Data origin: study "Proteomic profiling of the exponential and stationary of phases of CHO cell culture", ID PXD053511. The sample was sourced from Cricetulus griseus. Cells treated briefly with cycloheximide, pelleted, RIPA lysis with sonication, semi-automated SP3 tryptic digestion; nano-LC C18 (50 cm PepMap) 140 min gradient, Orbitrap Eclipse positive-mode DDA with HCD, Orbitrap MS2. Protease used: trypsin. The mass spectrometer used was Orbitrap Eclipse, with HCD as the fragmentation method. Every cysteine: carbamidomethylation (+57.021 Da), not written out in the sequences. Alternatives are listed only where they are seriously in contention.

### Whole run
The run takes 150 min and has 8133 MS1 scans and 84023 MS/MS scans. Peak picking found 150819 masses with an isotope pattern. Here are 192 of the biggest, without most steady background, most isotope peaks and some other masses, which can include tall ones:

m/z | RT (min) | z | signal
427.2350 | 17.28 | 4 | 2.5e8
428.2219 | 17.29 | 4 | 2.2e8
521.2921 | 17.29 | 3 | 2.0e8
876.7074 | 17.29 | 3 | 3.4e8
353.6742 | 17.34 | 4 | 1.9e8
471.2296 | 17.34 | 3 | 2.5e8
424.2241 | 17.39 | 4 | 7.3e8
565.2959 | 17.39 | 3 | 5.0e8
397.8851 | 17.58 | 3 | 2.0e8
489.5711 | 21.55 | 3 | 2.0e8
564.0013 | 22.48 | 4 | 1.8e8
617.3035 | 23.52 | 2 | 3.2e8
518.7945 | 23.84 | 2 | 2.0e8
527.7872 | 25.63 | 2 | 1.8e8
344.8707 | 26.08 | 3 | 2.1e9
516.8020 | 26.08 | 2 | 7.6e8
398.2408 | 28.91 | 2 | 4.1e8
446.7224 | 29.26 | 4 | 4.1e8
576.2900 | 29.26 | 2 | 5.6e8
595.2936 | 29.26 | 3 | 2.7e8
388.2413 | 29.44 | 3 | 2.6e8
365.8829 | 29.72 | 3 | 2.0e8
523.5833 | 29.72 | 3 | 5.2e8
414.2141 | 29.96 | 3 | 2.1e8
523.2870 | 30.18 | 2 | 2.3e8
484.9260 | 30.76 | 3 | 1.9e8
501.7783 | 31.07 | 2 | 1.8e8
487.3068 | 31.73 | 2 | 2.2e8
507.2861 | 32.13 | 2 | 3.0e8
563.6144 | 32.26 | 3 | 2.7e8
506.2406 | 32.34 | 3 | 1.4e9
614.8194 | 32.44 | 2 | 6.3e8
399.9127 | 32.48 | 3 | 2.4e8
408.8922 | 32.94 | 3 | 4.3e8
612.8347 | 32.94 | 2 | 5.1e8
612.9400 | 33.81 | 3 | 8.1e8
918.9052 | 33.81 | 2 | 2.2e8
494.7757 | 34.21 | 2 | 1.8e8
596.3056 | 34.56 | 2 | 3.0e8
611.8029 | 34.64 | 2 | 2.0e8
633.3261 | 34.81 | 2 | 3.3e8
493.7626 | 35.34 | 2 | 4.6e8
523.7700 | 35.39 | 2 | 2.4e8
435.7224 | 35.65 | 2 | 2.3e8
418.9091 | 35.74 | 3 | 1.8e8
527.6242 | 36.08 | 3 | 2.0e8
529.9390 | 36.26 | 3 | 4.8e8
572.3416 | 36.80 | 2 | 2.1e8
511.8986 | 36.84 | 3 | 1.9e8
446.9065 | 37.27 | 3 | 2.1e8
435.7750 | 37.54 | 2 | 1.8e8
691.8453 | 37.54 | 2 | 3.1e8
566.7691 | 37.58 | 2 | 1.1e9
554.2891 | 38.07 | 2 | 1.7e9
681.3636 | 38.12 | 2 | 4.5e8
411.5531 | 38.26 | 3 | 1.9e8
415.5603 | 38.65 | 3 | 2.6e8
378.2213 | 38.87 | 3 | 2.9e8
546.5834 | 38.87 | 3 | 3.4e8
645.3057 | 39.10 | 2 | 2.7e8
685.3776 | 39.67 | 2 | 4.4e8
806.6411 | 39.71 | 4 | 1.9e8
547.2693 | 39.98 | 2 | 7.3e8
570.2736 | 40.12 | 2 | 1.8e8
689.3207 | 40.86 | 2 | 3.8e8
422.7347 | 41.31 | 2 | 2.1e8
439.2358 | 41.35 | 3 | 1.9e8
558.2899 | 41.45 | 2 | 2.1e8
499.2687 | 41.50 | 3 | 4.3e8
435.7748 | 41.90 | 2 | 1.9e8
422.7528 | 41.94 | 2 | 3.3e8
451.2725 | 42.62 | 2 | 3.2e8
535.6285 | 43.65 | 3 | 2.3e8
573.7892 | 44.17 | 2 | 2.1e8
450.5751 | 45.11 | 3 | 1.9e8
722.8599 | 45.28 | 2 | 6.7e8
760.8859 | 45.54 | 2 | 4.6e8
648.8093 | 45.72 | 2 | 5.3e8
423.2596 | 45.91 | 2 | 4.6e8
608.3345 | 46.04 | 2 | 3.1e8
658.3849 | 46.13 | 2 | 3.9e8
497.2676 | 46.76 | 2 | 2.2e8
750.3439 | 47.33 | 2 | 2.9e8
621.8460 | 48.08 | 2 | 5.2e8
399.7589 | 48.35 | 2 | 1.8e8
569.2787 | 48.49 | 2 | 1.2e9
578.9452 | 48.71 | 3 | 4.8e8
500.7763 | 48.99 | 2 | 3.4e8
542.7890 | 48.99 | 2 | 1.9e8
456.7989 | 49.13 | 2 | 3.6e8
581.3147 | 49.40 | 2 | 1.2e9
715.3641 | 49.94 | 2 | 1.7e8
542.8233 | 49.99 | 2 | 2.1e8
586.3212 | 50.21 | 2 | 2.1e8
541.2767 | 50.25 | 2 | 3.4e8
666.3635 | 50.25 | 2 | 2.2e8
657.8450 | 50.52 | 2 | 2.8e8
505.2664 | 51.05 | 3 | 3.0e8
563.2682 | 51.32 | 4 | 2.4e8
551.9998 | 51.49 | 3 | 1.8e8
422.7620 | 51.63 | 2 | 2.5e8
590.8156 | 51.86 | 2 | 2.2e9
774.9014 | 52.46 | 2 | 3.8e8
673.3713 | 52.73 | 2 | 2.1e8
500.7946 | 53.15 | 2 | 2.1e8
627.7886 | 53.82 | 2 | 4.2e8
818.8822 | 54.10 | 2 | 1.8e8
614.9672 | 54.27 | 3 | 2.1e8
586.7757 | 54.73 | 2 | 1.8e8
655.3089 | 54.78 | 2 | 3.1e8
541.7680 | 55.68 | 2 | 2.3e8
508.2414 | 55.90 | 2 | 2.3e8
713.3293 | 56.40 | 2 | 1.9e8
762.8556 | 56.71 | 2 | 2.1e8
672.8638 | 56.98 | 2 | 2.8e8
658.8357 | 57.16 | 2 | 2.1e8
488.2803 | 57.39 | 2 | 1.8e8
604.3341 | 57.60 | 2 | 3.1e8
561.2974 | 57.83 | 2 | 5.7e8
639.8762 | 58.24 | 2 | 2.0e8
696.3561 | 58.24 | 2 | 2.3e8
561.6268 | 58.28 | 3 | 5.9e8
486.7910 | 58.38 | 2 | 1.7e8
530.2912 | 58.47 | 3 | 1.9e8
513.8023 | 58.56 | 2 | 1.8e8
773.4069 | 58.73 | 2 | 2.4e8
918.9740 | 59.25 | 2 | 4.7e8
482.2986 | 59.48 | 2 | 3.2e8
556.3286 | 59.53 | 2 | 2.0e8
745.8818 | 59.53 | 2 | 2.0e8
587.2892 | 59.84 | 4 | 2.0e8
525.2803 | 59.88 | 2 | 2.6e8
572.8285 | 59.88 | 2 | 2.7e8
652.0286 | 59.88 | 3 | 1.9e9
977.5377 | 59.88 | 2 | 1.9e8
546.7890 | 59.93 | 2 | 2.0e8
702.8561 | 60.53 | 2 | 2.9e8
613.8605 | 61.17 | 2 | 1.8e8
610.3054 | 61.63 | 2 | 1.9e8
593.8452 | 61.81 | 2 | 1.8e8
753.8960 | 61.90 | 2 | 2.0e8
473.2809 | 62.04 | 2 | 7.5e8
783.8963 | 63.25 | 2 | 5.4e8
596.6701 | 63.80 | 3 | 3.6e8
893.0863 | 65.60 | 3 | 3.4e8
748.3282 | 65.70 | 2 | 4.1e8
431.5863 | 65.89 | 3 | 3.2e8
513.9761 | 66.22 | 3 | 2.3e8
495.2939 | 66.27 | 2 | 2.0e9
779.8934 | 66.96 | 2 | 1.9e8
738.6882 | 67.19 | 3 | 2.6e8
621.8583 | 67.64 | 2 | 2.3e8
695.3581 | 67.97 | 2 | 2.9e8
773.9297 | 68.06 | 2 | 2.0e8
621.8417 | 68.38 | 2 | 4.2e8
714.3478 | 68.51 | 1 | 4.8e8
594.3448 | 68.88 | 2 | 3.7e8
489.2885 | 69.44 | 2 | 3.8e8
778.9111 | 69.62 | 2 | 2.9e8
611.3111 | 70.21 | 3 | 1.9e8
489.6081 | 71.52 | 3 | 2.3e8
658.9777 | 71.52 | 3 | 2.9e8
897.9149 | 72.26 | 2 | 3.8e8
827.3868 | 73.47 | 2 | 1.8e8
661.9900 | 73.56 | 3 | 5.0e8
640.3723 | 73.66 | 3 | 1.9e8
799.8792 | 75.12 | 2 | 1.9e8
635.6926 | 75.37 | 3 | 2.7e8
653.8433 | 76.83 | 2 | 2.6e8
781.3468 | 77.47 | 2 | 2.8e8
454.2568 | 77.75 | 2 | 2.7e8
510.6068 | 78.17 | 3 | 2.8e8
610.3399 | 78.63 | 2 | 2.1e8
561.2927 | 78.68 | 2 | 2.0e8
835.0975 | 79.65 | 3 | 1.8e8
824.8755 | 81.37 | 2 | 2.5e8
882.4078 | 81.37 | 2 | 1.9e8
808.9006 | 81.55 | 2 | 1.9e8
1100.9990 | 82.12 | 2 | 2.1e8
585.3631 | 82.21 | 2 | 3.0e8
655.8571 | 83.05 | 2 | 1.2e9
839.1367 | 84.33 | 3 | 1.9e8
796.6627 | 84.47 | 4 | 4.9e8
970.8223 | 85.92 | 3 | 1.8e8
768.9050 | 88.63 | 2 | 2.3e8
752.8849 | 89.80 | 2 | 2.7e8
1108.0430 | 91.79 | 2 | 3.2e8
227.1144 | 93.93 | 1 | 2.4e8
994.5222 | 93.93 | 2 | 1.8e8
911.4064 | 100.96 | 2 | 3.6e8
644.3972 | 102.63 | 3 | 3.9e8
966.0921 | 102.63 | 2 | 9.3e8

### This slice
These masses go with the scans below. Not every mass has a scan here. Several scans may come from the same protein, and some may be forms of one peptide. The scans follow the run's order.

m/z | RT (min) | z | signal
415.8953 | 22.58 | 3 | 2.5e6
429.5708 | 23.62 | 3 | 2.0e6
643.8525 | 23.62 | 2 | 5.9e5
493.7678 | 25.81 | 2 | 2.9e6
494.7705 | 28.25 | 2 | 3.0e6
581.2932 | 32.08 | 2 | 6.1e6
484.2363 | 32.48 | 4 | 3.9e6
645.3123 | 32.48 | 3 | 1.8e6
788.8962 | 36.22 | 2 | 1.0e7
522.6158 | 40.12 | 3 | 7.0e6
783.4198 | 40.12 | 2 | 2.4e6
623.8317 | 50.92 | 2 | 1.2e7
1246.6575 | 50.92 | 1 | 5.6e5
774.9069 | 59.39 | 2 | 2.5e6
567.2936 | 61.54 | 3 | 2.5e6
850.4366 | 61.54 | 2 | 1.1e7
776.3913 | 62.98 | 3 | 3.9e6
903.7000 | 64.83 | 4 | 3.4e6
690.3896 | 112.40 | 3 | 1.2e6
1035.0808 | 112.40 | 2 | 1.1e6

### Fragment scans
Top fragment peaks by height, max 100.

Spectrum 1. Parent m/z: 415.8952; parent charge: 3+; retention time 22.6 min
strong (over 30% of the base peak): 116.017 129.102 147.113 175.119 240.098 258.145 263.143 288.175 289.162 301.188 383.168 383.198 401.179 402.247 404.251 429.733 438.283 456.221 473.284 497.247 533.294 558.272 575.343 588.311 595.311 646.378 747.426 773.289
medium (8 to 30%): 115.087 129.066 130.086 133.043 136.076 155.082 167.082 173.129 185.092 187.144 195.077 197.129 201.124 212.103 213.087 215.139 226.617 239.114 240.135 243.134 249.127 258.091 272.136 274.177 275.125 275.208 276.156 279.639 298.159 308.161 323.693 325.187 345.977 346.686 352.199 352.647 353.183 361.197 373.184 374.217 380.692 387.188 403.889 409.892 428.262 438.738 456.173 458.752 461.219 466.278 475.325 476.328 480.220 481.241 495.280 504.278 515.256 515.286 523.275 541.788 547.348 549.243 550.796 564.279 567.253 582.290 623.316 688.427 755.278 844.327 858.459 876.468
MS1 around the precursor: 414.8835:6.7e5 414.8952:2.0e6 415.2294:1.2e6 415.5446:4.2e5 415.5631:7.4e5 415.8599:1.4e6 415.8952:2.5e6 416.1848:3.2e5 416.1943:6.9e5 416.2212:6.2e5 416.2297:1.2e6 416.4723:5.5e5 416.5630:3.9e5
Assigned peaks: {"147.113": "y1 +K", "276.156": "y2 +E", "404.251": "y3 +K", "533.294": "y4 +E", "646.378": "y5 +L", "323.693": "y5²⁺", "747.426": "y6 +T", "374.217": "y6²⁺", "876.468": "y7 +E", "438.738": "y7²⁺", "495.280": "y8²⁺ +L", "129.102": "y1-H2O", "130.086": "y1-NH3", "258.145": "y2-H2O", "515.286": "y4-H2O", "858.459": "y7-H2O", "429.733": "y7-H2O²⁺", "550.796": "y9-NH3²⁺", "239.114": "b2-H2O", "240.098": "b2-NH3", "352.199": "b3-H2O", "353.183": "b3-NH3", "481.241": "b4-H2O", "582.290": "b5-H2O", "409.892": "prec-H2O³⁺", "387.188": "internal EKE"}
Hits: {"QQLETLEKEK": "confident, 99%"}
Further peaks fit a co-eluting peptide: ERDPCDALNR, charge 3, m/z 415.86; its peaks: y1 175.119, y2 289.162, b3 401.179, y3 402.247, y4 473.284, y5 588.311, b6 773.289, b7 844.327

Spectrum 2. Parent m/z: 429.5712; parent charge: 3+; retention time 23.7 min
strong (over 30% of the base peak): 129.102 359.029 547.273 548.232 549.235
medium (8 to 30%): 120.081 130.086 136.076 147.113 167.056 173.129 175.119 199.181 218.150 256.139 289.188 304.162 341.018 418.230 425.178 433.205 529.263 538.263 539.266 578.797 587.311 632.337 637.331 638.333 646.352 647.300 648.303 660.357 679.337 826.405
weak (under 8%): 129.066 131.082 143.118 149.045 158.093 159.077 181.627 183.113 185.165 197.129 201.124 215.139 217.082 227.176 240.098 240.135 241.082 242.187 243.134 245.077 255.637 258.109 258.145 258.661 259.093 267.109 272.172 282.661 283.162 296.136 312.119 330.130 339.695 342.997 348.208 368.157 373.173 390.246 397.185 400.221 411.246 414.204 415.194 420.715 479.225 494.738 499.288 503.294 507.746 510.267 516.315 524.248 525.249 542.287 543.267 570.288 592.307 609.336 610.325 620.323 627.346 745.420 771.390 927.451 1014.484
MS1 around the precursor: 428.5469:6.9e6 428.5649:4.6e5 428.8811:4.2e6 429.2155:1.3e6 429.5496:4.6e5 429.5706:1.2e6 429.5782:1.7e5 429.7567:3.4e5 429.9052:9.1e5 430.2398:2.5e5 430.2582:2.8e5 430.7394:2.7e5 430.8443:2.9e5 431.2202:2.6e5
Assigned peaks: {"147.113": "y1 +K", "218.150": "y2 +A", "289.188": "y3 +A", "418.230": "y4 +E", "547.273": "y5 +E", "660.357": "y6 +L", "587.311": "y10²⁺", "242.187": "b2 +LK", "499.288": "b4 +EQ", "627.346": "b5 +Q", "129.102": "y1-H2O", "130.086": "y1-NH3", "201.124": "y2-NH3", "400.221": "y4-H2O", "529.263": "y5-H2O", "771.390": "y7-NH3", "578.797": "y10-NH3²⁺", "609.336": "b5-H2O", "610.325": "b5-NH3", "312.119": "internal EEA-H2O", "330.130": "internal EEA"}
Hits: {"LKEQQLEEAAK": "confident, 99%"}
Further peaks fit a co-eluting peptide: TGHEIVVDEER, charge 3, m/z 428.55; its peaks: b2 159.077, y1 175.119, b3 296.136, y2 304.162, b4 425.178, y3 433.205, b5 538.263, y4 548.232, b6 637.331, y5 647.300

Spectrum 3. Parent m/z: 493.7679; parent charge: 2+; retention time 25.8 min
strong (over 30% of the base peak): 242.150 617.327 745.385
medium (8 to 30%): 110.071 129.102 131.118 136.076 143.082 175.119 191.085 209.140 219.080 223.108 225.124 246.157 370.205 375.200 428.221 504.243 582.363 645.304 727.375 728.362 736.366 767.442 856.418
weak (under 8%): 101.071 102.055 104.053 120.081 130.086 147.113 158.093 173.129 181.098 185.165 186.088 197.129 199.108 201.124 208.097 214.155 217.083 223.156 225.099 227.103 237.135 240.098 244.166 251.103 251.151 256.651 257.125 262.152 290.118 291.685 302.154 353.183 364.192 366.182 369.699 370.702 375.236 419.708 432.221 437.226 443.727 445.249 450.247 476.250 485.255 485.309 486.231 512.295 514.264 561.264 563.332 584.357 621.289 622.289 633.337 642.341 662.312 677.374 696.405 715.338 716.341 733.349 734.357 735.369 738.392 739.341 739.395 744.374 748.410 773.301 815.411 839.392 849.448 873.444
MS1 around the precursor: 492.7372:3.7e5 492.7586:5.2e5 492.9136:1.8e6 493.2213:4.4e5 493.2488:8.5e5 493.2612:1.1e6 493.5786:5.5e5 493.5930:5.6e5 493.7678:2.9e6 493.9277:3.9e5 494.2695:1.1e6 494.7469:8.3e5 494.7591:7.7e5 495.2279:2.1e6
Assigned peaks: {"175.119": "y1 +R", "246.157": "y2 +A", "375.200": "y3 +E", "504.243": "y4 +E", "617.327": "y5 +L", "745.385": "y6 +Q", "873.444": "y7 +Q", "437.226": "y7²⁺", "242.150": "b2 +LQ", "370.205": "b3 +Q", "158.093": "y1-NH3", "486.231": "y4-H2O", "727.375": "y6-H2O", "728.362": "y6-NH3", "364.192": "y6-H2O²⁺", "856.418": "y7-NH3", "428.221": "y7-H2O²⁺", "225.124": "b2-NH3", "353.183": "b3-NH3", "214.155": "a2", "485.255": "prec-NH3²⁺", "257.125": "internal QQ", "101.071": "immonium Q", "102.055": "immonium E"}
Hits: {"LQQLEEAR": "confident, 99%"}

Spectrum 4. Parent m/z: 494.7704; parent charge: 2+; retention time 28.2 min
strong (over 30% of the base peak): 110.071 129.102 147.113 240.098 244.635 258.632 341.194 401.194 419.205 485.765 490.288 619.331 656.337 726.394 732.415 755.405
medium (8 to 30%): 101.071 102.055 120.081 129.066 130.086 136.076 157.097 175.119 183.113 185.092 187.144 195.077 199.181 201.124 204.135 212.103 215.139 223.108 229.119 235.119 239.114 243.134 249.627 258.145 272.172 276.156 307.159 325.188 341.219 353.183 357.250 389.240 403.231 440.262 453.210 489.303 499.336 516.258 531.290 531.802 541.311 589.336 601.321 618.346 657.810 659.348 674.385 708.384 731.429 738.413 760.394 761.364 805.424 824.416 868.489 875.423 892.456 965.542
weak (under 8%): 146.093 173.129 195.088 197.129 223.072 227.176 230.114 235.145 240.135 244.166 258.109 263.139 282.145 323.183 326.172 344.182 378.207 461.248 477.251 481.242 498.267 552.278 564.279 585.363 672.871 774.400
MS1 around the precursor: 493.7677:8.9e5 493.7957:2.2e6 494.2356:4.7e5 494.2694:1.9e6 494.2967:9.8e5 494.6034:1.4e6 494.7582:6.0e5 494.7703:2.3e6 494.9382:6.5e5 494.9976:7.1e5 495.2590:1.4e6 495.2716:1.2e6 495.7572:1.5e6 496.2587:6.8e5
Compared with scan 1, the neutral mass is about 257.14 Da lighter. Recurring here: that scan's y1 and y2. Shifted by that mass: scan 1's y5 to 389.240 (y3 here), y6 to 490.288 (y4 here), y7 to 619.331 (y5 here).
Assigned peaks: {"147.113": "y1 +K", "276.156": "y2 +E", "389.240": "y3 +L", "490.288": "y4 +T", "619.331": "y5 +E", "732.415": "y6 +L", "129.102": "y1-H2O", "130.086": "y1-NH3", "258.145": "y2-H2O", "601.321": "y5-H2O", "239.114": "b2-H2O", "240.098": "b2-NH3", "353.183": "b3-NH3", "481.242": "b4-H2O", "824.416": "b7-H2O", "101.071": "a1", "485.765": "prec-H2O²⁺", "326.172": "internal LET-H2O", "344.182": "internal LET", "102.055": "immonium E"}
Hits: {"QQLETLEK": "confident, 99%"}

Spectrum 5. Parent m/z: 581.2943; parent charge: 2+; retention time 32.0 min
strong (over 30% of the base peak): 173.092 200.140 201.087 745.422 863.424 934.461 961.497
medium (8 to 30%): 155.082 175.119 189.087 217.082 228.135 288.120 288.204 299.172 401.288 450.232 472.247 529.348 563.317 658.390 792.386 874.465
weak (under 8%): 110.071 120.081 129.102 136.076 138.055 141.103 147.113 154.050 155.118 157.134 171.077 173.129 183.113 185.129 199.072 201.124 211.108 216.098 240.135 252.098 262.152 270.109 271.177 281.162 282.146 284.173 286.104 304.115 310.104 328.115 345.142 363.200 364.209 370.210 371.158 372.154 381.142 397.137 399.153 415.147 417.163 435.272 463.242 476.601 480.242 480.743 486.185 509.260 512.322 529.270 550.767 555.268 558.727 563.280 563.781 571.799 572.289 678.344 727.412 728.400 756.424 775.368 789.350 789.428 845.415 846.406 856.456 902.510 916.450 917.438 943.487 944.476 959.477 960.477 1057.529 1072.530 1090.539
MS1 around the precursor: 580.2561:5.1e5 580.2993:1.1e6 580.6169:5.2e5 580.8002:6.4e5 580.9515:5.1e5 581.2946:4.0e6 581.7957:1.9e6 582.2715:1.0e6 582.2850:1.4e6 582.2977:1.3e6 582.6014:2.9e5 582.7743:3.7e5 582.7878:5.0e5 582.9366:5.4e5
Assigned peaks: {"175.119": "y1 +R", "288.204": "y2 +I", "401.288": "y3 +L", "529.348": "y4 +Q", "658.390": "y5 +E", "745.422": "y6 +S", "874.465": "y7 +E", "961.497": "y8 +S", "1090.539": "y9 +E", "201.087": "b2 +AE", "288.120": "b3 +S", "417.163": "b4 +E", "271.177": "y2-NH3", "512.322": "y4-NH3", "727.412": "y6-H2O", "728.400": "y6-NH3", "364.209": "y6-H2O²⁺", "856.456": "y7-H2O", "943.487": "y8-H2O", "944.476": "y8-NH3", "472.247": "y8-H2O²⁺", "1072.530": "y9-H2O", "270.109": "b3-H2O", "399.153": "b4-H2O", "486.185": "b5-H2O", "173.092": "a2", "572.289": "prec-H2O²⁺", "189.087": "internal ES-CO", "199.072": "internal ES-H2O", "217.082": "internal ES", "286.104": "internal SES-H2O", "304.115": "internal SES", "345.142": "internal SEQ"}
Hits: {"AESESEQLIR": "confident, 99%"}

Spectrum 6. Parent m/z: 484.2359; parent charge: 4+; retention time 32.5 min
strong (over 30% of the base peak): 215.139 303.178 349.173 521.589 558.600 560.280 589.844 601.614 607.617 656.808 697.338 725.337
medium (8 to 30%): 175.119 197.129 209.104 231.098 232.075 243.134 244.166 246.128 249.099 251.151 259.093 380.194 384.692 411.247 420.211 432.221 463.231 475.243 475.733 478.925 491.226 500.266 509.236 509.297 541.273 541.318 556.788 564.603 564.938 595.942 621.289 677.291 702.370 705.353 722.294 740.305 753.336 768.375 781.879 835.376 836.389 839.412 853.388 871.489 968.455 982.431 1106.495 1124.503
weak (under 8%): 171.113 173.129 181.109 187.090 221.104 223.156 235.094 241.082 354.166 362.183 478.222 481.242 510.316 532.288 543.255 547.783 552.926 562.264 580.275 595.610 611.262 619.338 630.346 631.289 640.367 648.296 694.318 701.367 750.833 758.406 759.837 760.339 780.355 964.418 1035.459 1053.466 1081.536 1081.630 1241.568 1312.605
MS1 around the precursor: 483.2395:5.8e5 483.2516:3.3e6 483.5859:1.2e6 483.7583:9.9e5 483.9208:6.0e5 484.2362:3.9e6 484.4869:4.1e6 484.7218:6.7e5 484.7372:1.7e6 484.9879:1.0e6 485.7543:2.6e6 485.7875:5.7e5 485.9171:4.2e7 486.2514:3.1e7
Assigned peaks: {"175.119": "y1 +R", "303.178": "y2 +Q", "432.221": "y3 +E", "560.280": "y4 +Q", "697.338": "y5 +H", "349.173": "y5²⁺", "768.375": "y6 +A", "384.692": "y6²⁺", "839.412": "y7 +A", "420.211": "y7²⁺", "968.455": "y8 +E", "1081.536": "y9 +I", "541.273": "y9²⁺", "1241.568": "y10 +C", "621.289": "y10²⁺", "1312.605": "y11 +A", "656.808": "y11²⁺", "725.337": "y12²⁺ +H", "781.879": "y13²⁺ +L", "521.589": "y13³⁺", "564.603": "y14³⁺ +E", "607.617": "y15³⁺ +E", "243.134": "b2 +IE", "853.388": "b7", "543.255": "y4-NH3", "648.296": "y11-NH3²⁺", "354.166": "b3-H2O", "835.376": "b7-H2O", "215.139": "a2", "181.109": "internal HA-CO", "209.104": "internal HA", "223.156": "internal LH-CO", "231.098": "internal EE-CO", "232.075": "internal AC", "241.082": "internal EE-H2O", "251.151": "internal LH", "259.093": "internal EE", "362.183": "internal ELH-H2O", "380.194": "internal ELH", "509.236": "internal EELH", "564.938": "y14³⁺ isotope"}
Hits: {"IEELHACIEAAHQEQR": "confident, 99%"}

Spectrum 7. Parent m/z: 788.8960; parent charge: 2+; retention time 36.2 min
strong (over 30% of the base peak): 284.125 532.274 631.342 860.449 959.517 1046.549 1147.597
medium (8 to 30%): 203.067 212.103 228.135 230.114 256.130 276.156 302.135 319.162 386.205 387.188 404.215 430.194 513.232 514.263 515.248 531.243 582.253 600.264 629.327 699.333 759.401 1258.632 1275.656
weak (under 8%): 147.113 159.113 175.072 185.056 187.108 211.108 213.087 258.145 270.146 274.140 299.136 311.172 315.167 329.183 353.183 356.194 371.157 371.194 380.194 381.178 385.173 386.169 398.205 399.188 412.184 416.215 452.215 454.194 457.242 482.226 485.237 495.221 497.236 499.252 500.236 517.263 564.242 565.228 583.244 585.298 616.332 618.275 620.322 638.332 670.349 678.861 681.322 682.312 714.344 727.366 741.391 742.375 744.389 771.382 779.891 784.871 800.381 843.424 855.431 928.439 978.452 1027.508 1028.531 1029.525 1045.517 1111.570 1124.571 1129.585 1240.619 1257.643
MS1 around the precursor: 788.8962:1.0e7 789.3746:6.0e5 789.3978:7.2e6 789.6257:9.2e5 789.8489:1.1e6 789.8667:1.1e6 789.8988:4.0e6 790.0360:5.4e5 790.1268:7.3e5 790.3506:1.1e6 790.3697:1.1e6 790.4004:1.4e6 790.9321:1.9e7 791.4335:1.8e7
Assigned peaks: {"147.113": "y1 +K", "276.156": "y2 +E", "404.215": "y3 +Q", "532.274": "y4 +Q", "631.342": "y5 +V", "759.401": "y6 +Q", "860.449": "y7 +T", "959.517": "y8 +V", "1046.549": "y9 +S", "1147.597": "y10 +T", "1275.656": "y11 +Q", "638.332": "y11²⁺", "203.067": "b2 +DS", "302.135": "b3 +V", "430.194": "b4 +Q", "531.243": "b5 +T", "618.275": "b6 +S", "1045.517": "b10", "258.145": "y2-H2O", "386.205": "y3-H2O", "387.188": "y3-NH3", "514.263": "y4-H2O", "515.248": "y4-NH3", "741.391": "y6-H2O", "742.375": "y6-NH3", "843.424": "y7-NH3", "1028.531": "y9-H2O", "1029.525": "y9-NH3", "1129.585": "y10-H2O", "1257.643": "y11-H2O", "1258.632": "y11-NH3", "629.327": "y11-H2O²⁺", "678.861": "y12-H2O²⁺", "185.056": "b2-H2O", "284.125": "b3-H2O", "412.184": "b4-H2O", "513.232": "b5-H2O", "600.264": "b6-H2O", "699.333": "b7-H2O", "800.381": "b8-H2O", "928.439": "b9-H2O", "1027.508": "b10-H2O", "175.072": "a2", "274.140": "a3", "779.891": "prec-H2O²⁺", "159.113": "internal SV-CO", "187.108": "internal SV", "212.103": "internal QT-H2O", "228.135": "internal VQ", "230.114": "internal QT", "311.172": "internal VQT-H2O", "315.167": "internal SVQ", "329.183": "internal VQT", "356.194": "internal QVQ", "386.169": "internal QQE", "416.215": "internal SVQT", "457.242": "internal TQVQ", "485.237": "internal VQQE"}
Hits: {"DSVQTSVTQVQQEK": "confident, 99%"}

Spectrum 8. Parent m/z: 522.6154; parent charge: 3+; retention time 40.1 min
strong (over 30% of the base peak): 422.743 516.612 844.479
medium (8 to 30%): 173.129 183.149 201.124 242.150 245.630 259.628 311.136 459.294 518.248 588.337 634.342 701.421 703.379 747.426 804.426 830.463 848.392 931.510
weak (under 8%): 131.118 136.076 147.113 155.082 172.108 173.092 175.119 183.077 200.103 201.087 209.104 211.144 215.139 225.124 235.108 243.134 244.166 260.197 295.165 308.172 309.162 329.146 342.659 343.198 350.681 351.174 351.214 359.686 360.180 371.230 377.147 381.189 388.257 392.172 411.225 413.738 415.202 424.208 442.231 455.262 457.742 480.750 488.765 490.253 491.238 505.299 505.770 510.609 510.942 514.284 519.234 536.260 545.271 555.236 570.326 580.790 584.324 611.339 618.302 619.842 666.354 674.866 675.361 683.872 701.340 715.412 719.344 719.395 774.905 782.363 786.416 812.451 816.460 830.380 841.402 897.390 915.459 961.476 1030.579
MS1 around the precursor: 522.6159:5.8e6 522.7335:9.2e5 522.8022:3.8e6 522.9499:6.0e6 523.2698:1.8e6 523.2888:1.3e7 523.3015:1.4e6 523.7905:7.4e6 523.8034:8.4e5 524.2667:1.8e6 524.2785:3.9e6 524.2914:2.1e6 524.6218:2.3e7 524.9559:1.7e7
Assigned peaks: {"147.113": "y1 +K", "260.197": "y2 +L", "388.257": "y3 +Q", "459.294": "y4 +A", "588.337": "y5 +E", "701.421": "y6 +L", "351.214": "y6²⁺", "830.463": "y7 +E", "931.510": "y8 +T", "1030.579": "y9 +V", "584.324": "y10²⁺ +H", "619.842": "y11²⁺ +A", "683.872": "y12²⁺ +Q", "719.395": "y13²⁺ +A", "200.103": "b2 +QA", "536.260": "b5 +QAH", "371.230": "y3-NH3", "570.326": "y5-H2O", "812.451": "y7-H2O", "457.742": "y8-NH3²⁺", "674.866": "y12-H2O²⁺", "675.361": "y12-NH3²⁺", "183.077": "b2-NH3", "311.136": "b3-NH3", "381.189": "b4-H2O", "518.248": "b5-H2O", "519.234": "b5-NH3", "259.628": "b5-H2O²⁺", "618.302": "b6-NH3", "309.162": "b6-H2O²⁺", "719.344": "b7-NH3", "359.686": "b7-H2O²⁺", "360.180": "b7-NH3²⁺", "848.392": "b8-NH3", "424.208": "b8-H2O²⁺", "961.476": "b9-NH3", "480.750": "b9-H2O²⁺", "545.271": "b10-H2O²⁺", "580.790": "b11-H2O²⁺", "172.108": "a2", "516.612": "prec-H2O³⁺", "173.092": "internal EA-CO", "201.087": "internal EA", "209.104": "internal AH", "215.139": "internal EL-CO", "225.124": "internal EL-H2O", "242.150": "internal QL", "243.134": "internal EL", "308.172": "internal AHV", "329.146": "internal EAQ", "442.231": "internal LEAQ"}
Hits: {"QAQAHVTELEAQLK": "confident, 99%"}
Further peaks fit a co-eluting peptide: TVPIEAVTSK, charge 2, m/z 522.80; its peaks: b2 201.124, y5 505.299, b6 611.339, y6 634.342, y7 747.426, y8 844.479

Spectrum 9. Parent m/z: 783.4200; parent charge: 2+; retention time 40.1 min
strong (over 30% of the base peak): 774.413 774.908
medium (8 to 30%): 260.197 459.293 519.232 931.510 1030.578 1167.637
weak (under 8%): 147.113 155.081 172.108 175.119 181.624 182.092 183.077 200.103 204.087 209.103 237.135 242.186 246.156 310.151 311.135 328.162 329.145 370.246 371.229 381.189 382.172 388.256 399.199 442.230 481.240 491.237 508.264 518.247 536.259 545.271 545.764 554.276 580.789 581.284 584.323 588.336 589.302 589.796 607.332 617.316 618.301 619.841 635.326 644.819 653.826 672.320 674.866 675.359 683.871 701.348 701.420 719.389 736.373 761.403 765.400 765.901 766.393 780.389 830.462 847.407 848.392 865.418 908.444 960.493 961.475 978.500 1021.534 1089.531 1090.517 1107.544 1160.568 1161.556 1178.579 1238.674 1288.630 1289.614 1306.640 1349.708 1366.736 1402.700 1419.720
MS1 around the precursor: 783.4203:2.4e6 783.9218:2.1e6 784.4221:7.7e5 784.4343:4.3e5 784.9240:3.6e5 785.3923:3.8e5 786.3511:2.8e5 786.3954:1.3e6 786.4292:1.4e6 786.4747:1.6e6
The same neutral mass as scan 8, at another charge and at about the same time. The peaks in common include scan 8's y6, y7, y8, y9, y10²⁺, y11²⁺, y12²⁺ and y13²⁺.
Assigned peaks: {"147.113": "y1 +K", "260.197": "y2 +L", "388.256": "y3 +Q", "459.293": "y4 +A", "588.336": "y5 +E", "701.420": "y6 +L", "830.462": "y7 +E", "931.510": "y8 +T", "1030.578": "y9 +V", "1167.637": "y10 +H", "584.323": "y10²⁺", "1238.674": "y11 +A", "619.841": "y11²⁺", "1366.736": "y12 +Q", "683.871": "y12²⁺", "719.389": "y13²⁺ +A", "200.103": "b2 +QA", "328.162": "b3 +Q", "399.199": "b4 +A", "536.259": "b5 +H", "635.326": "b6 +V", "736.373": "b7 +T", "865.418": "b8 +E", "978.500": "b9 +L", "1107.544": "b10 +E", "554.276": "b10²⁺", "1178.579": "b11 +A", "589.796": "b11²⁺", "1306.640": "b12 +Q", "653.826": "b12²⁺", "1419.720": "b13 +L", "242.186": "y2-H2O", "370.246": "y3-H2O", "371.229": "y3-NH3", "1349.708": "y12-NH3", "674.866": "y12-H2O²⁺", "675.359": "y12-NH3²⁺", "182.092": "b2-H2O", "183.077": "b2-NH3", "310.151": "b3-H2O", "311.135": "b3-NH3", "381.189": "b4-H2O", "382.172": "b4-NH3", "518.247": "b5-H2O", "519.232": "b5-NH3", "617.316": "b6-H2O", "618.301": "b6-NH3", "847.407": "b8-H2O", "848.392": "b8-NH3", "960.493": "b9-H2O", "961.475": "b9-NH3", "481.240": "b9-NH3²⁺", "1089.531": "b10-H2O", "1090.517": "b10-NH3", "545.271": "b10-H2O²⁺", "545.764": "b10-NH3²⁺", "1160.568": "b11-H2O", "1161.556": "b11-NH3", "580.789": "b11-H2O²⁺", "581.284": "b11-NH3²⁺", "1288.630": "b12-H2O", "1289.614": "b12-NH3", "644.819": "b12-H2O²⁺", "1402.700": "b13-NH3", "172.108": "a2", "508.264": "a5", "607.332": "a6", "774.413": "prec-H2O²⁺", "774.908": "prec-NH3²⁺", "209.103": "internal AH", "237.135": "internal HV", "329.145": "internal EAQ", "442.230": "internal LEAQ"}
Hits: {"QAQAHVTELEAQLK": "confident, 99%"}

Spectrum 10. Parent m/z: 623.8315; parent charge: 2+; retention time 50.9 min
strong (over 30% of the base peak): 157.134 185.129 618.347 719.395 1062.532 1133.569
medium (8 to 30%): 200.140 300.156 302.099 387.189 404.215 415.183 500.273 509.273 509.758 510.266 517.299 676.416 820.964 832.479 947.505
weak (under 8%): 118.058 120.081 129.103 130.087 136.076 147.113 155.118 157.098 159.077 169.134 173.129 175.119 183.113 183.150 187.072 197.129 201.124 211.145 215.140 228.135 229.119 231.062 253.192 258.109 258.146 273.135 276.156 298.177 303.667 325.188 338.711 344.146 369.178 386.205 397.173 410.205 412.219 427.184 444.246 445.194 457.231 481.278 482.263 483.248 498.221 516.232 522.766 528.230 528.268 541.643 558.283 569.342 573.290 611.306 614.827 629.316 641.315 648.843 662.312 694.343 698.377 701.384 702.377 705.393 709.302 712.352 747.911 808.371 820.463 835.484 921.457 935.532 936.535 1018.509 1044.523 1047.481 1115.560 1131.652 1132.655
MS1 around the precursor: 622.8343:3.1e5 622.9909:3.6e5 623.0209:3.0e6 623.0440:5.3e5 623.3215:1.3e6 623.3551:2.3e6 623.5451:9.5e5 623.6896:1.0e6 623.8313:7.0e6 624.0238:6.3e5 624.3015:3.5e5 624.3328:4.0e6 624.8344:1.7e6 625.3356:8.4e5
Assigned peaks: {"147.113": "y1 +K", "276.156": "y2 +E", "404.215": "y3 +Q", "517.299": "y4 +L", "618.347": "y5 +T", "719.395": "y6 +T", "832.479": "y7 +L", "947.505": "y8 +D", "1062.532": "y9 +D", "1133.569": "y10 +A", "185.129": "b2 +LA", "300.156": "b3 +D", "415.183": "b4 +D", "528.268": "b5 +L", "629.316": "b6 +T", "129.103": "y1-H2O", "130.087": "y1-NH3", "258.146": "y2-H2O", "386.205": "y3-H2O", "387.189": "y3-NH3", "500.273": "y4-NH3", "701.384": "y6-H2O", "1044.523": "y9-H2O", "522.766": "y9-H2O²⁺", "1115.560": "y10-H2O", "558.283": "y10-H2O²⁺", "397.173": "b4-H2O", "611.306": "b6-H2O", "712.352": "b7-H2O", "157.134": "a2", "614.827": "prec-H2O²⁺", "159.077": "internal AD-CO", "187.072": "internal AD", "197.129": "internal LT-H2O", "201.124": "internal DL-CO", "215.140": "internal LT", "229.119": "internal DL", "231.062": "internal DD", "258.109": "internal QE", "302.099": "internal ADD", "344.146": "internal DDL", "444.246": "internal TTLQ", "445.194": "internal DDLT"}
Hits: {"LADDLTTLQEK": "confident, 99%"}
Further peaks fit a co-eluting peptide: NLPPSGAVPVTGTPPHVVK, charge 3, m/z 623.02; its peaks: b2 228.135, b3 325.188, b5 509.273, y6 676.416, y9 935.532, y11 1131.652

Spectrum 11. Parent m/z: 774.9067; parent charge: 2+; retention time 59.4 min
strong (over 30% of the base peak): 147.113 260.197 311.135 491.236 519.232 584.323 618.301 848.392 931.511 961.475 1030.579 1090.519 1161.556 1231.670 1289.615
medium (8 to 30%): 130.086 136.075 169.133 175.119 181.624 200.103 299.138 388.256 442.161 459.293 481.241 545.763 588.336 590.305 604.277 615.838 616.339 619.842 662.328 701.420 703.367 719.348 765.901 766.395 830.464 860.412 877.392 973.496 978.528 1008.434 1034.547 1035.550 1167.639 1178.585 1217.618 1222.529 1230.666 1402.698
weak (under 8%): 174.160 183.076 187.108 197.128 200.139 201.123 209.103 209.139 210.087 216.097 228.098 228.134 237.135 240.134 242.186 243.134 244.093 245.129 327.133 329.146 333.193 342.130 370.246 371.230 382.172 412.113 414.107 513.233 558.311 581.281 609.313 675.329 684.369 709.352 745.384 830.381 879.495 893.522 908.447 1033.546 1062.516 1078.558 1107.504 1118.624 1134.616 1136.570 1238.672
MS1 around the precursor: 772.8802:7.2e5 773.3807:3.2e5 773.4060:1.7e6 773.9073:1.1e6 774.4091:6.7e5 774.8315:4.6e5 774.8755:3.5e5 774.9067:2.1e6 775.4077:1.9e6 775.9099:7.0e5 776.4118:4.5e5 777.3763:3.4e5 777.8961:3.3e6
Compared with scan 8, this peptide measures about 17.03 Da lighter. The peaks in common include that scan's y4, y5, y6, y7, y8, y9, y10²⁺ and y11²⁺. Moved by the same mass: that scan's b2 to 183.076, b5 to 519.232.
Assigned peaks: {"147.113": "y1 +K", "260.197": "y2 +L", "388.256": "y3 +Q", "459.293": "y4 +A", "588.336": "y5 +E", "701.420": "y6 +L", "830.464": "y7 +E", "931.511": "y8 +T", "1030.579": "y9 +V", "1167.639": "y10 +H", "584.323": "y10²⁺", "1238.672": "y11 +A", "619.842": "y11²⁺", "183.076": "b2 +(pyro)-QA", "311.135": "b3 +Q", "382.172": "b4 +A", "519.232": "b5 +H", "618.301": "b6 +V", "719.348": "b7 +T", "848.392": "b8 +E", "961.475": "b9 +L", "481.241": "b9²⁺", "1090.519": "b10 +E", "545.763": "b10²⁺", "1161.556": "b11 +A", "581.281": "b11²⁺", "1289.615": "b12 +Q", "1402.698": "b13 +L", "130.086": "y1-NH3", "242.186": "y2-H2O", "370.246": "y3-H2O", "371.230": "y3-NH3", "830.381": "b8-H2O", "491.236": "a5", "590.305": "a6", "1062.516": "a10", "765.901": "prec-H2O²⁺", "766.395": "prec-NH3²⁺", "200.103": "internal AQ", "201.123": "internal VT", "209.103": "internal AH", "209.139": "internal HV-CO", "237.135": "internal HV", "243.134": "internal EL", "329.146": "internal EAQ"}
Hits: {"(pyro)-QAQAHVTELEAQLK": "confident, 99%"}

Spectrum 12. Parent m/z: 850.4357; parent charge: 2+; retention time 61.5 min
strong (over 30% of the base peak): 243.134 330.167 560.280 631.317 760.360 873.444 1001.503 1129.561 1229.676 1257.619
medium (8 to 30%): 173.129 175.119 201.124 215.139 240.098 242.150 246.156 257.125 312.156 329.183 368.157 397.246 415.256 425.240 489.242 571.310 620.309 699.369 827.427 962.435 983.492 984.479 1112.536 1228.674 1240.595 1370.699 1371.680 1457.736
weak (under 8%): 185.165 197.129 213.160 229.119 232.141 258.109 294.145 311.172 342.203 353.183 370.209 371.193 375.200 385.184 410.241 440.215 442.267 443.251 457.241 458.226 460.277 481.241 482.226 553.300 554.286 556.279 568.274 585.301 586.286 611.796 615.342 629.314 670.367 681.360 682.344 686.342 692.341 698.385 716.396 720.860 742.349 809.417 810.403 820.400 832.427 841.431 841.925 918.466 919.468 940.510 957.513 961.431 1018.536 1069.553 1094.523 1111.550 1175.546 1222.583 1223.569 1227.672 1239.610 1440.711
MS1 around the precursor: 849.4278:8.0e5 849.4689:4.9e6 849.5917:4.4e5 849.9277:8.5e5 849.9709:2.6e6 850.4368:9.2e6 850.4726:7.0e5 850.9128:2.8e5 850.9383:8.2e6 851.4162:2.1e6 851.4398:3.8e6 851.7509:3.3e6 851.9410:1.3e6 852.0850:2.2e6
Assigned peaks: {"175.119": "y1 +R", "246.156": "y2 +A", "375.200": "y3 +E", "489.242": "y4 +N", "560.280": "y5 +A", "631.317": "y6 +A", "760.360": "y7 +E", "873.444": "y8 +L", "1001.503": "y9 +Q", "1129.561": "y10 +Q", "1257.619": "y11 +Q", "629.314": "y11²⁺", "1370.699": "y12 +L", "1457.736": "y13 +S", "243.134": "b2 +LE", "330.167": "b3 +S", "443.251": "b4 +L", "571.310": "b5 +Q", "699.369": "b6 +Q", "827.427": "b7 +Q", "940.510": "b8 +L", "1069.553": "b9 +E", "742.349": "y7-H2O", "983.492": "y9-H2O", "984.479": "y9-NH3", "1111.550": "y10-H2O", "1112.536": "y10-NH3", "556.279": "y10-H2O²⁺", "1239.610": "y11-H2O", "1240.595": "y11-NH3", "620.309": "y11-H2O²⁺", "1440.711": "y13-NH3", "720.860": "y13-NH3²⁺", "312.156": "b3-H2O", "425.240": "b4-H2O", "553.300": "b5-H2O", "554.286": "b5-NH3", "681.360": "b6-H2O", "682.344": "b6-NH3", "809.417": "b7-H2O", "810.403": "b7-NH3", "215.139": "a2", "415.256": "a4", "841.431": "prec-H2O²⁺", "841.925": "prec-NH3²⁺", "173.129": "internal SL-CO", "201.124": "internal SL", "242.150": "internal LQ", "257.125": "internal QQ", "311.172": "internal SLQ-H2O", "329.183": "internal SLQ", "353.183": "internal QLE-H2O", "370.209": "internal LQQ", "371.193": "internal QLE", "385.184": "internal QQQ", "457.241": "internal SLQQ", "458.226": "internal ESLQ"}
Hits: {"LESLQQQLEAANEAR": "confident, 99%"}

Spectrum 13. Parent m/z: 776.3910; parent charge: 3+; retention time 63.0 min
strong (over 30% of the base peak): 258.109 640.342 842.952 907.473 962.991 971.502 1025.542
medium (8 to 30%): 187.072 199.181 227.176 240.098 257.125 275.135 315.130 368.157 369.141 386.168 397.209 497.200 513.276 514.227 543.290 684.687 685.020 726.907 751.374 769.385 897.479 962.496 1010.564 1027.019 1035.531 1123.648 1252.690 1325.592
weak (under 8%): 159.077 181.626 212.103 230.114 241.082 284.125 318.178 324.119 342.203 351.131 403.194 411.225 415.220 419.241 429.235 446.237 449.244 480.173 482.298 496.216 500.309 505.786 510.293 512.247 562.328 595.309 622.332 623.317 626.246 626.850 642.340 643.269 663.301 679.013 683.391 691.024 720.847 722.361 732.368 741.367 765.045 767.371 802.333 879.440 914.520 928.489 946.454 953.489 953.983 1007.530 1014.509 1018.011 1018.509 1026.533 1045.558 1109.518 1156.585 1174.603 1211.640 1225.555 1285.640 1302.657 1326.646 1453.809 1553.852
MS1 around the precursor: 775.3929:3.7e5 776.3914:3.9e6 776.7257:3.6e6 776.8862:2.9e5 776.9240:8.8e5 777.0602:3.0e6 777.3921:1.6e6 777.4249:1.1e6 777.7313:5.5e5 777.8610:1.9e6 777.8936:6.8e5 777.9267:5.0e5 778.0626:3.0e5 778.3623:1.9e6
Assigned peaks: {"318.178": "y3 +GNK", "446.237": "y5 +GA", "543.290": "y6 +P", "640.342": "y7 +P", "769.385": "y8 +E", "897.479": "y9 +K", "449.244": "y9²⁺", "1010.564": "y10 +L", "505.786": "y10²⁺", "1123.648": "y11 +L", "562.328": "y11²⁺", "1252.690": "y12 +E", "626.850": "y12²⁺", "683.391": "y13²⁺ +L", "726.907": "y14²⁺ +S", "1553.852": "y15 +T", "842.952": "y16²⁺ +M", "907.473": "y17²⁺ +E", "971.502": "y18²⁺ +Q", "1035.531": "y19²⁺ +Q", "258.109": "b3 +AGE", "386.168": "b4 +Q", "514.227": "b5 +Q", "643.269": "b6 +E", "623.317": "y7-NH3", "751.374": "y8-H2O", "962.496": "y18-H2O²⁺", "962.991": "y18-NH3²⁺", "1026.533": "y19-H2O²⁺", "1027.019": "y19-NH3²⁺", "240.098": "b3-H2O", "368.157": "b4-H2O", "369.141": "b4-NH3", "496.216": "b5-H2O", "497.200": "b5-NH3", "626.246": "b6-NH3", "230.114": "a3", "159.077": "internal GE-CO", "187.072": "internal GE", "257.125": "internal QQ", "315.130": "internal GEQ"}
Hits: {"AGEQQEMTSLELLKEPPGAGNK": "confident, 99%"}
Further peaks fit a co-eluting peptide: LLDSVPPTAIDHFK, charge 2, m/z 776.92; its peaks: b2 227.176, b3 342.203, b4 429.235, y8 928.489, y9 1025.542, y11 1211.640

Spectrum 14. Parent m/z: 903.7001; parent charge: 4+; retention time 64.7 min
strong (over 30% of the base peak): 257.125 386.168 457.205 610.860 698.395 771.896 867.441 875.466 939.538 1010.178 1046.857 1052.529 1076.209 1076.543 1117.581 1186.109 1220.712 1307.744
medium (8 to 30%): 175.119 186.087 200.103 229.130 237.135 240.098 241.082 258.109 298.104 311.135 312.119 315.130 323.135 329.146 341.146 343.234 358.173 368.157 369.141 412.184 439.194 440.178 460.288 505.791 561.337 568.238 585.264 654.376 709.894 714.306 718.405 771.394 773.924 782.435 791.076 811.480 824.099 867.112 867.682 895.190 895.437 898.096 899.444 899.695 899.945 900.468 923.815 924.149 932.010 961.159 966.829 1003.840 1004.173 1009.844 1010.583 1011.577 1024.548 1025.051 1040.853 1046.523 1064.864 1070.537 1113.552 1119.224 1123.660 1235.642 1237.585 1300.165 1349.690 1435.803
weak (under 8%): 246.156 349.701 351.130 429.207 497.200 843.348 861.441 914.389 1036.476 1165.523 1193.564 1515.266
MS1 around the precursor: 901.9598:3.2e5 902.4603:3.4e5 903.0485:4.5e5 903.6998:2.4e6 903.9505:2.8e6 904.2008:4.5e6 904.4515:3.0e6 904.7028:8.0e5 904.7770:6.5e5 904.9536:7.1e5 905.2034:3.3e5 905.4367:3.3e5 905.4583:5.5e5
Assigned peaks: {"175.119": "y1 +R", "246.156": "y2 +A", "460.288": "y4 +TL", "561.337": "y5 +T", "698.395": "y6 +H", "349.701": "y6²⁺", "811.480": "y7 +L", "939.538": "y8 +Q", "1010.583": "y9 +A", "505.791": "y9²⁺", "1123.660": "y10 +L", "1220.712": "y11 +P", "610.860": "y11²⁺", "1307.744": "y12 +S", "654.376": "y12²⁺", "1435.803": "y13 +Q", "718.405": "y13²⁺", "782.435": "y14²⁺ +Q", "875.466": "y16²⁺ +GE", "932.010": "y17²⁺ +I", "1024.548": "y19²⁺ +GQ", "1117.581": "y21²⁺ +GE", "1186.109": "y22²⁺ +H", "791.076": "y22³⁺", "1235.642": "y23²⁺ +V", "824.099": "y23³⁺", "1300.165": "y24²⁺ +E", "867.112": "y24³⁺", "1349.690": "y25²⁺ +V", "923.815": "y26³⁺ +A", "966.829": "y27³⁺ +E", "1009.844": "y28³⁺ +E", "1052.529": "y29³⁺ +Q", "1076.209": "y30³⁺ +A", "1119.224": "y31³⁺ +E", "257.125": "b3 +AGQ", "386.168": "b4 +E", "457.205": "b5 +A", "585.264": "b6 +Q", "714.306": "b7 +E", "843.348": "b8 +E", "914.389": "b9 +A", "709.894": "y13-NH3²⁺", "773.924": "y14-NH3²⁺", "240.098": "b3-NH3", "368.157": "b4-H2O", "369.141": "b4-NH3", "439.194": "b5-H2O", "440.178": "b5-NH3", "568.238": "b6-NH3", "229.130": "a3", "358.173": "a4", "429.207": "a5", "899.444": "prec-NH3⁴⁺", "186.087": "internal GQ", "200.103": "internal AQ", "237.135": "internal VH", "258.109": "internal QE", "311.135": "internal QEA-H2O", "315.130": "internal GQE", "329.146": "internal QEA", "867.441": "y24³⁺ isotope", "899.695": "prec-NH3⁴⁺ isotope", "899.945": "prec-NH3⁴⁺ 2nd isotope", "924.149": "y26³⁺ isotope", "1010.178": "y28³⁺ isotope", "1025.051": "y19²⁺ isotope", "1076.543": "y30³⁺ isotope"}
Hits: {"AGQEAQEEAVEVHGEGQIGEQQSPLAQLHTTLAR": "confident, 99%"}

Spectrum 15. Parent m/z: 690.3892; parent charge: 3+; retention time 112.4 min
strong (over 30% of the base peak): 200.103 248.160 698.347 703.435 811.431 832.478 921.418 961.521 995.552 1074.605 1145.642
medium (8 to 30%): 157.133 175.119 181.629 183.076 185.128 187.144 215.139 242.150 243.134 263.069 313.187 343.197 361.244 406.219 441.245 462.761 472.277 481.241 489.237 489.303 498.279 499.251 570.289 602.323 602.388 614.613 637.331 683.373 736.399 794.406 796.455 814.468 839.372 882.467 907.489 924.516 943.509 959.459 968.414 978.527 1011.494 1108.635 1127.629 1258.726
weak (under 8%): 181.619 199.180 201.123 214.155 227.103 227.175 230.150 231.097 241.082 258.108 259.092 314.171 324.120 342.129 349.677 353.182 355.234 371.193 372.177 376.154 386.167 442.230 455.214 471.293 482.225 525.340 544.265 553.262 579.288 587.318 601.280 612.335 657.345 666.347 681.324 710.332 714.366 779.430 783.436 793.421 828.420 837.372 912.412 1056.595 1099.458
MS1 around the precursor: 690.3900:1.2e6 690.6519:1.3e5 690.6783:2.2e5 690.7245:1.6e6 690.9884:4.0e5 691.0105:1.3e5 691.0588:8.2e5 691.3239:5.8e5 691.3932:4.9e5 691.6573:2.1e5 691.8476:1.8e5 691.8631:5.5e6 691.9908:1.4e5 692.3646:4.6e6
Assigned peaks: {"248.160": "y2 +TK", "361.244": "y3 +I", "489.303": "y4 +Q", "602.388": "y5 +L", "703.435": "y6 +T", "832.478": "y7 +E", "961.521": "y8 +E", "1074.605": "y9 +L", "1145.642": "y10 +A", "1258.726": "y11 +L", "200.103": "b2 +AQ", "313.187": "b3 +L", "441.245": "b4 +Q", "570.289": "b5 +E", "698.347": "b6 +Q", "811.431": "b7 +L", "924.516": "b8 +L", "995.552": "b9 +A", "1108.635": "b10 +L", "230.150": "y2-H2O", "471.293": "y4-H2O", "472.277": "y4-NH3", "814.468": "y7-H2O", "943.509": "y8-H2O", "1056.595": "y9-H2O", "1127.629": "y10-H2O", "183.076": "b2-NH3", "553.262": "b5-NH3", "681.324": "b6-NH3", "793.421": "b7-H2O", "794.406": "b7-NH3", "907.489": "b8-NH3", "978.527": "b9-NH3", "783.436": "a7", "157.133": "internal LA-CO", "185.128": "internal LA", "187.144": "internal TL-CO", "199.180": "internal LL-CO", "214.155": "internal QL-CO", "215.139": "internal TL", "227.175": "internal LL", "231.097": "internal ET", "241.082": "internal EE-H2O", "242.150": "internal QL", "243.134": "internal LE", "258.108": "internal QE", "259.092": "internal EE", "314.171": "internal ALE", "343.197": "internal TLQ", "353.182": "internal LQE-H2O", "355.234": "internal QLL", "371.193": "internal LQE", "372.177": "internal LEE", "386.167": "internal QEQ", "499.251": "internal QLQE"}
Hits: {"AQLQEQLLALEETLQITK": "confident, 99%"}
Further peaks fit a co-eluting peptide: DM(ox)IILPEMVGSMVGVYNGK, charge 3, m/z 690.34; its peaks: b2 263.069, b3 376.154, y4 481.241, b4 489.237, b5 602.323, y6 637.331, y7 736.399, b7 828.420, b8 959.459, y10 1011.494

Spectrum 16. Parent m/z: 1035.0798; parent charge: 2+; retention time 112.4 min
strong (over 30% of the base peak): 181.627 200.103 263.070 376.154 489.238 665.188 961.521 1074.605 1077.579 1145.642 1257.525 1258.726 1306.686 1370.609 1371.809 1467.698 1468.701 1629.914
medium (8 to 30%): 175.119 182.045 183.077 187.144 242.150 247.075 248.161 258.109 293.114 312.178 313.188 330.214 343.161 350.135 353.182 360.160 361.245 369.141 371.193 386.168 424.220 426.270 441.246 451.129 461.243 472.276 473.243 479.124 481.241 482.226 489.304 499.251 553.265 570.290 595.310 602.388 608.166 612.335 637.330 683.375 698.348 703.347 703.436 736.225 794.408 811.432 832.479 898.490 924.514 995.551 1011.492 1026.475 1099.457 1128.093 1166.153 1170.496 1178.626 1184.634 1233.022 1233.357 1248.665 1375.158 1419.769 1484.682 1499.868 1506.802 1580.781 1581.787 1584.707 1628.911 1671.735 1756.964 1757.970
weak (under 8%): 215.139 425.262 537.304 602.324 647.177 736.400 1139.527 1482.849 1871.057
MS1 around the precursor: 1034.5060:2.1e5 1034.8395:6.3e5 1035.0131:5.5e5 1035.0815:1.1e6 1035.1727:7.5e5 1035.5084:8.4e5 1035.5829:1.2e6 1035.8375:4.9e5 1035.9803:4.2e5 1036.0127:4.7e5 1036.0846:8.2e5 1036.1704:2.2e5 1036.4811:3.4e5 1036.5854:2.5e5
The same neutral mass as scan 15, at another charge and at about the same time. Recurring here: scan 15's y4, y5, y6, y7, y8, y9, y10 and y11.
Assigned peaks: {"248.161": "y2 +TK", "361.245": "y3 +I", "489.304": "y4 +Q", "602.388": "y5 +L", "703.436": "y6 +T", "832.479": "y7 +E", "961.521": "y8 +E", "1074.605": "y9 +L", "1145.642": "y10 +A", "1258.726": "y11 +L", "1371.809": "y12 +L", "1499.868": "y13 +Q", "1628.911": "y14 +E", "1756.964": "y15 +Q", "200.103": "b2 +AQ", "313.188": "b3 +L", "441.246": "b4 +Q", "570.290": "b5 +E", "698.348": "b6 +Q", "811.432": "b7 +L", "924.514": "b8 +L", "995.551": "b9 +A", "472.276": "y4-NH3", "1482.849": "y13-NH3", "183.077": "b2-NH3", "424.220": "b4-NH3", "553.265": "b5-NH3", "794.408": "b7-NH3", "353.182": "internal LQE-H2O", "371.193": "internal LQE", "386.168": "internal QEQ", "426.270": "internal QLLA", "499.251": "internal QLQE", "1629.914": "y14 isotope", "1757.970": "y15 isotope"}
Hits: {"AQLQEQLLALEETLQITK": "confident, 99%"}
Further peaks fit a co-eluting peptide: DM(ox)IILPEMVGSMVGVYNGK, charge 2, m/z 1035.01; its peaks: b2 263.070, b3 376.154, y4 481.241, b4 489.238, b5 602.324, y6 637.330, y7 736.400, y10 1011.492, y14 1467.698, y15 1580.781

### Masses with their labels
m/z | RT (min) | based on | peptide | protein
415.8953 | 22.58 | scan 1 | QQLETLEKEK | Numa1
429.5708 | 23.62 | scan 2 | LKEQQLEEAAK | Numa1
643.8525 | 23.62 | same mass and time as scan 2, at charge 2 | LKEQQLEEAAK | Numa1
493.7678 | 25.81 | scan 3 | LQQLEEAR | Numa1
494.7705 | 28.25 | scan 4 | QQLETLEK | Numa1
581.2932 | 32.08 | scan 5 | AESESEQLIR | Numa1
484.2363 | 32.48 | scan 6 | IEELHACIEAAHQEQR | Numa1
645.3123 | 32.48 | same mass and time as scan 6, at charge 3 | IEELHACIEAAHQEQR | Numa1
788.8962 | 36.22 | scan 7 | DSVQTSVTQVQQEK | Numa1
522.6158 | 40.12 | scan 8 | QAQAHVTELEAQLK | Numa1
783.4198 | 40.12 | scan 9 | QAQAHVTELEAQLK | Numa1
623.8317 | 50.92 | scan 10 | LADDLTTLQEK | Numa1
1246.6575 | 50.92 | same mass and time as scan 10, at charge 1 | LADDLTTLQEK | Numa1
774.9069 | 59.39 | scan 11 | (pyro)-QAQAHVTELEAQLK | Numa1
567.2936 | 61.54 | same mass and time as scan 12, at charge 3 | LESLQQQLEAANEAR | Numa1
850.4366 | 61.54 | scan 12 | LESLQQQLEAANEAR | Numa1
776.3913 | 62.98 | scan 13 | AGEQQEMTSLELLKEPPGAGNK | Numa1
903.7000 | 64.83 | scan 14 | AGQEAQEEAVEVHGEGQIGEQQSPLAQLHTTLAR | Numa1
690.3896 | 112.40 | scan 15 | AQLQEQLLALEETLQITK | Numa1
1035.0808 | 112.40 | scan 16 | AQLQEQLLALEETLQITK | Numa1

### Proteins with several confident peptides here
- Scans 1, 2, 3, 4, 5, 6, 7, 8, 9, 10, 11, 12, 13, 14, 15 and 16: 13 peptides of Nuclear mitotic apparatus protein 1 isoform X2 (Numa1, A0A9J7JDF8). These scans cover residues 557-567, 599-608, 612-640, 647-676, 693-710, 766-773, 794-803, 840-873, 888-898 and 916-937 of its 2110 residues.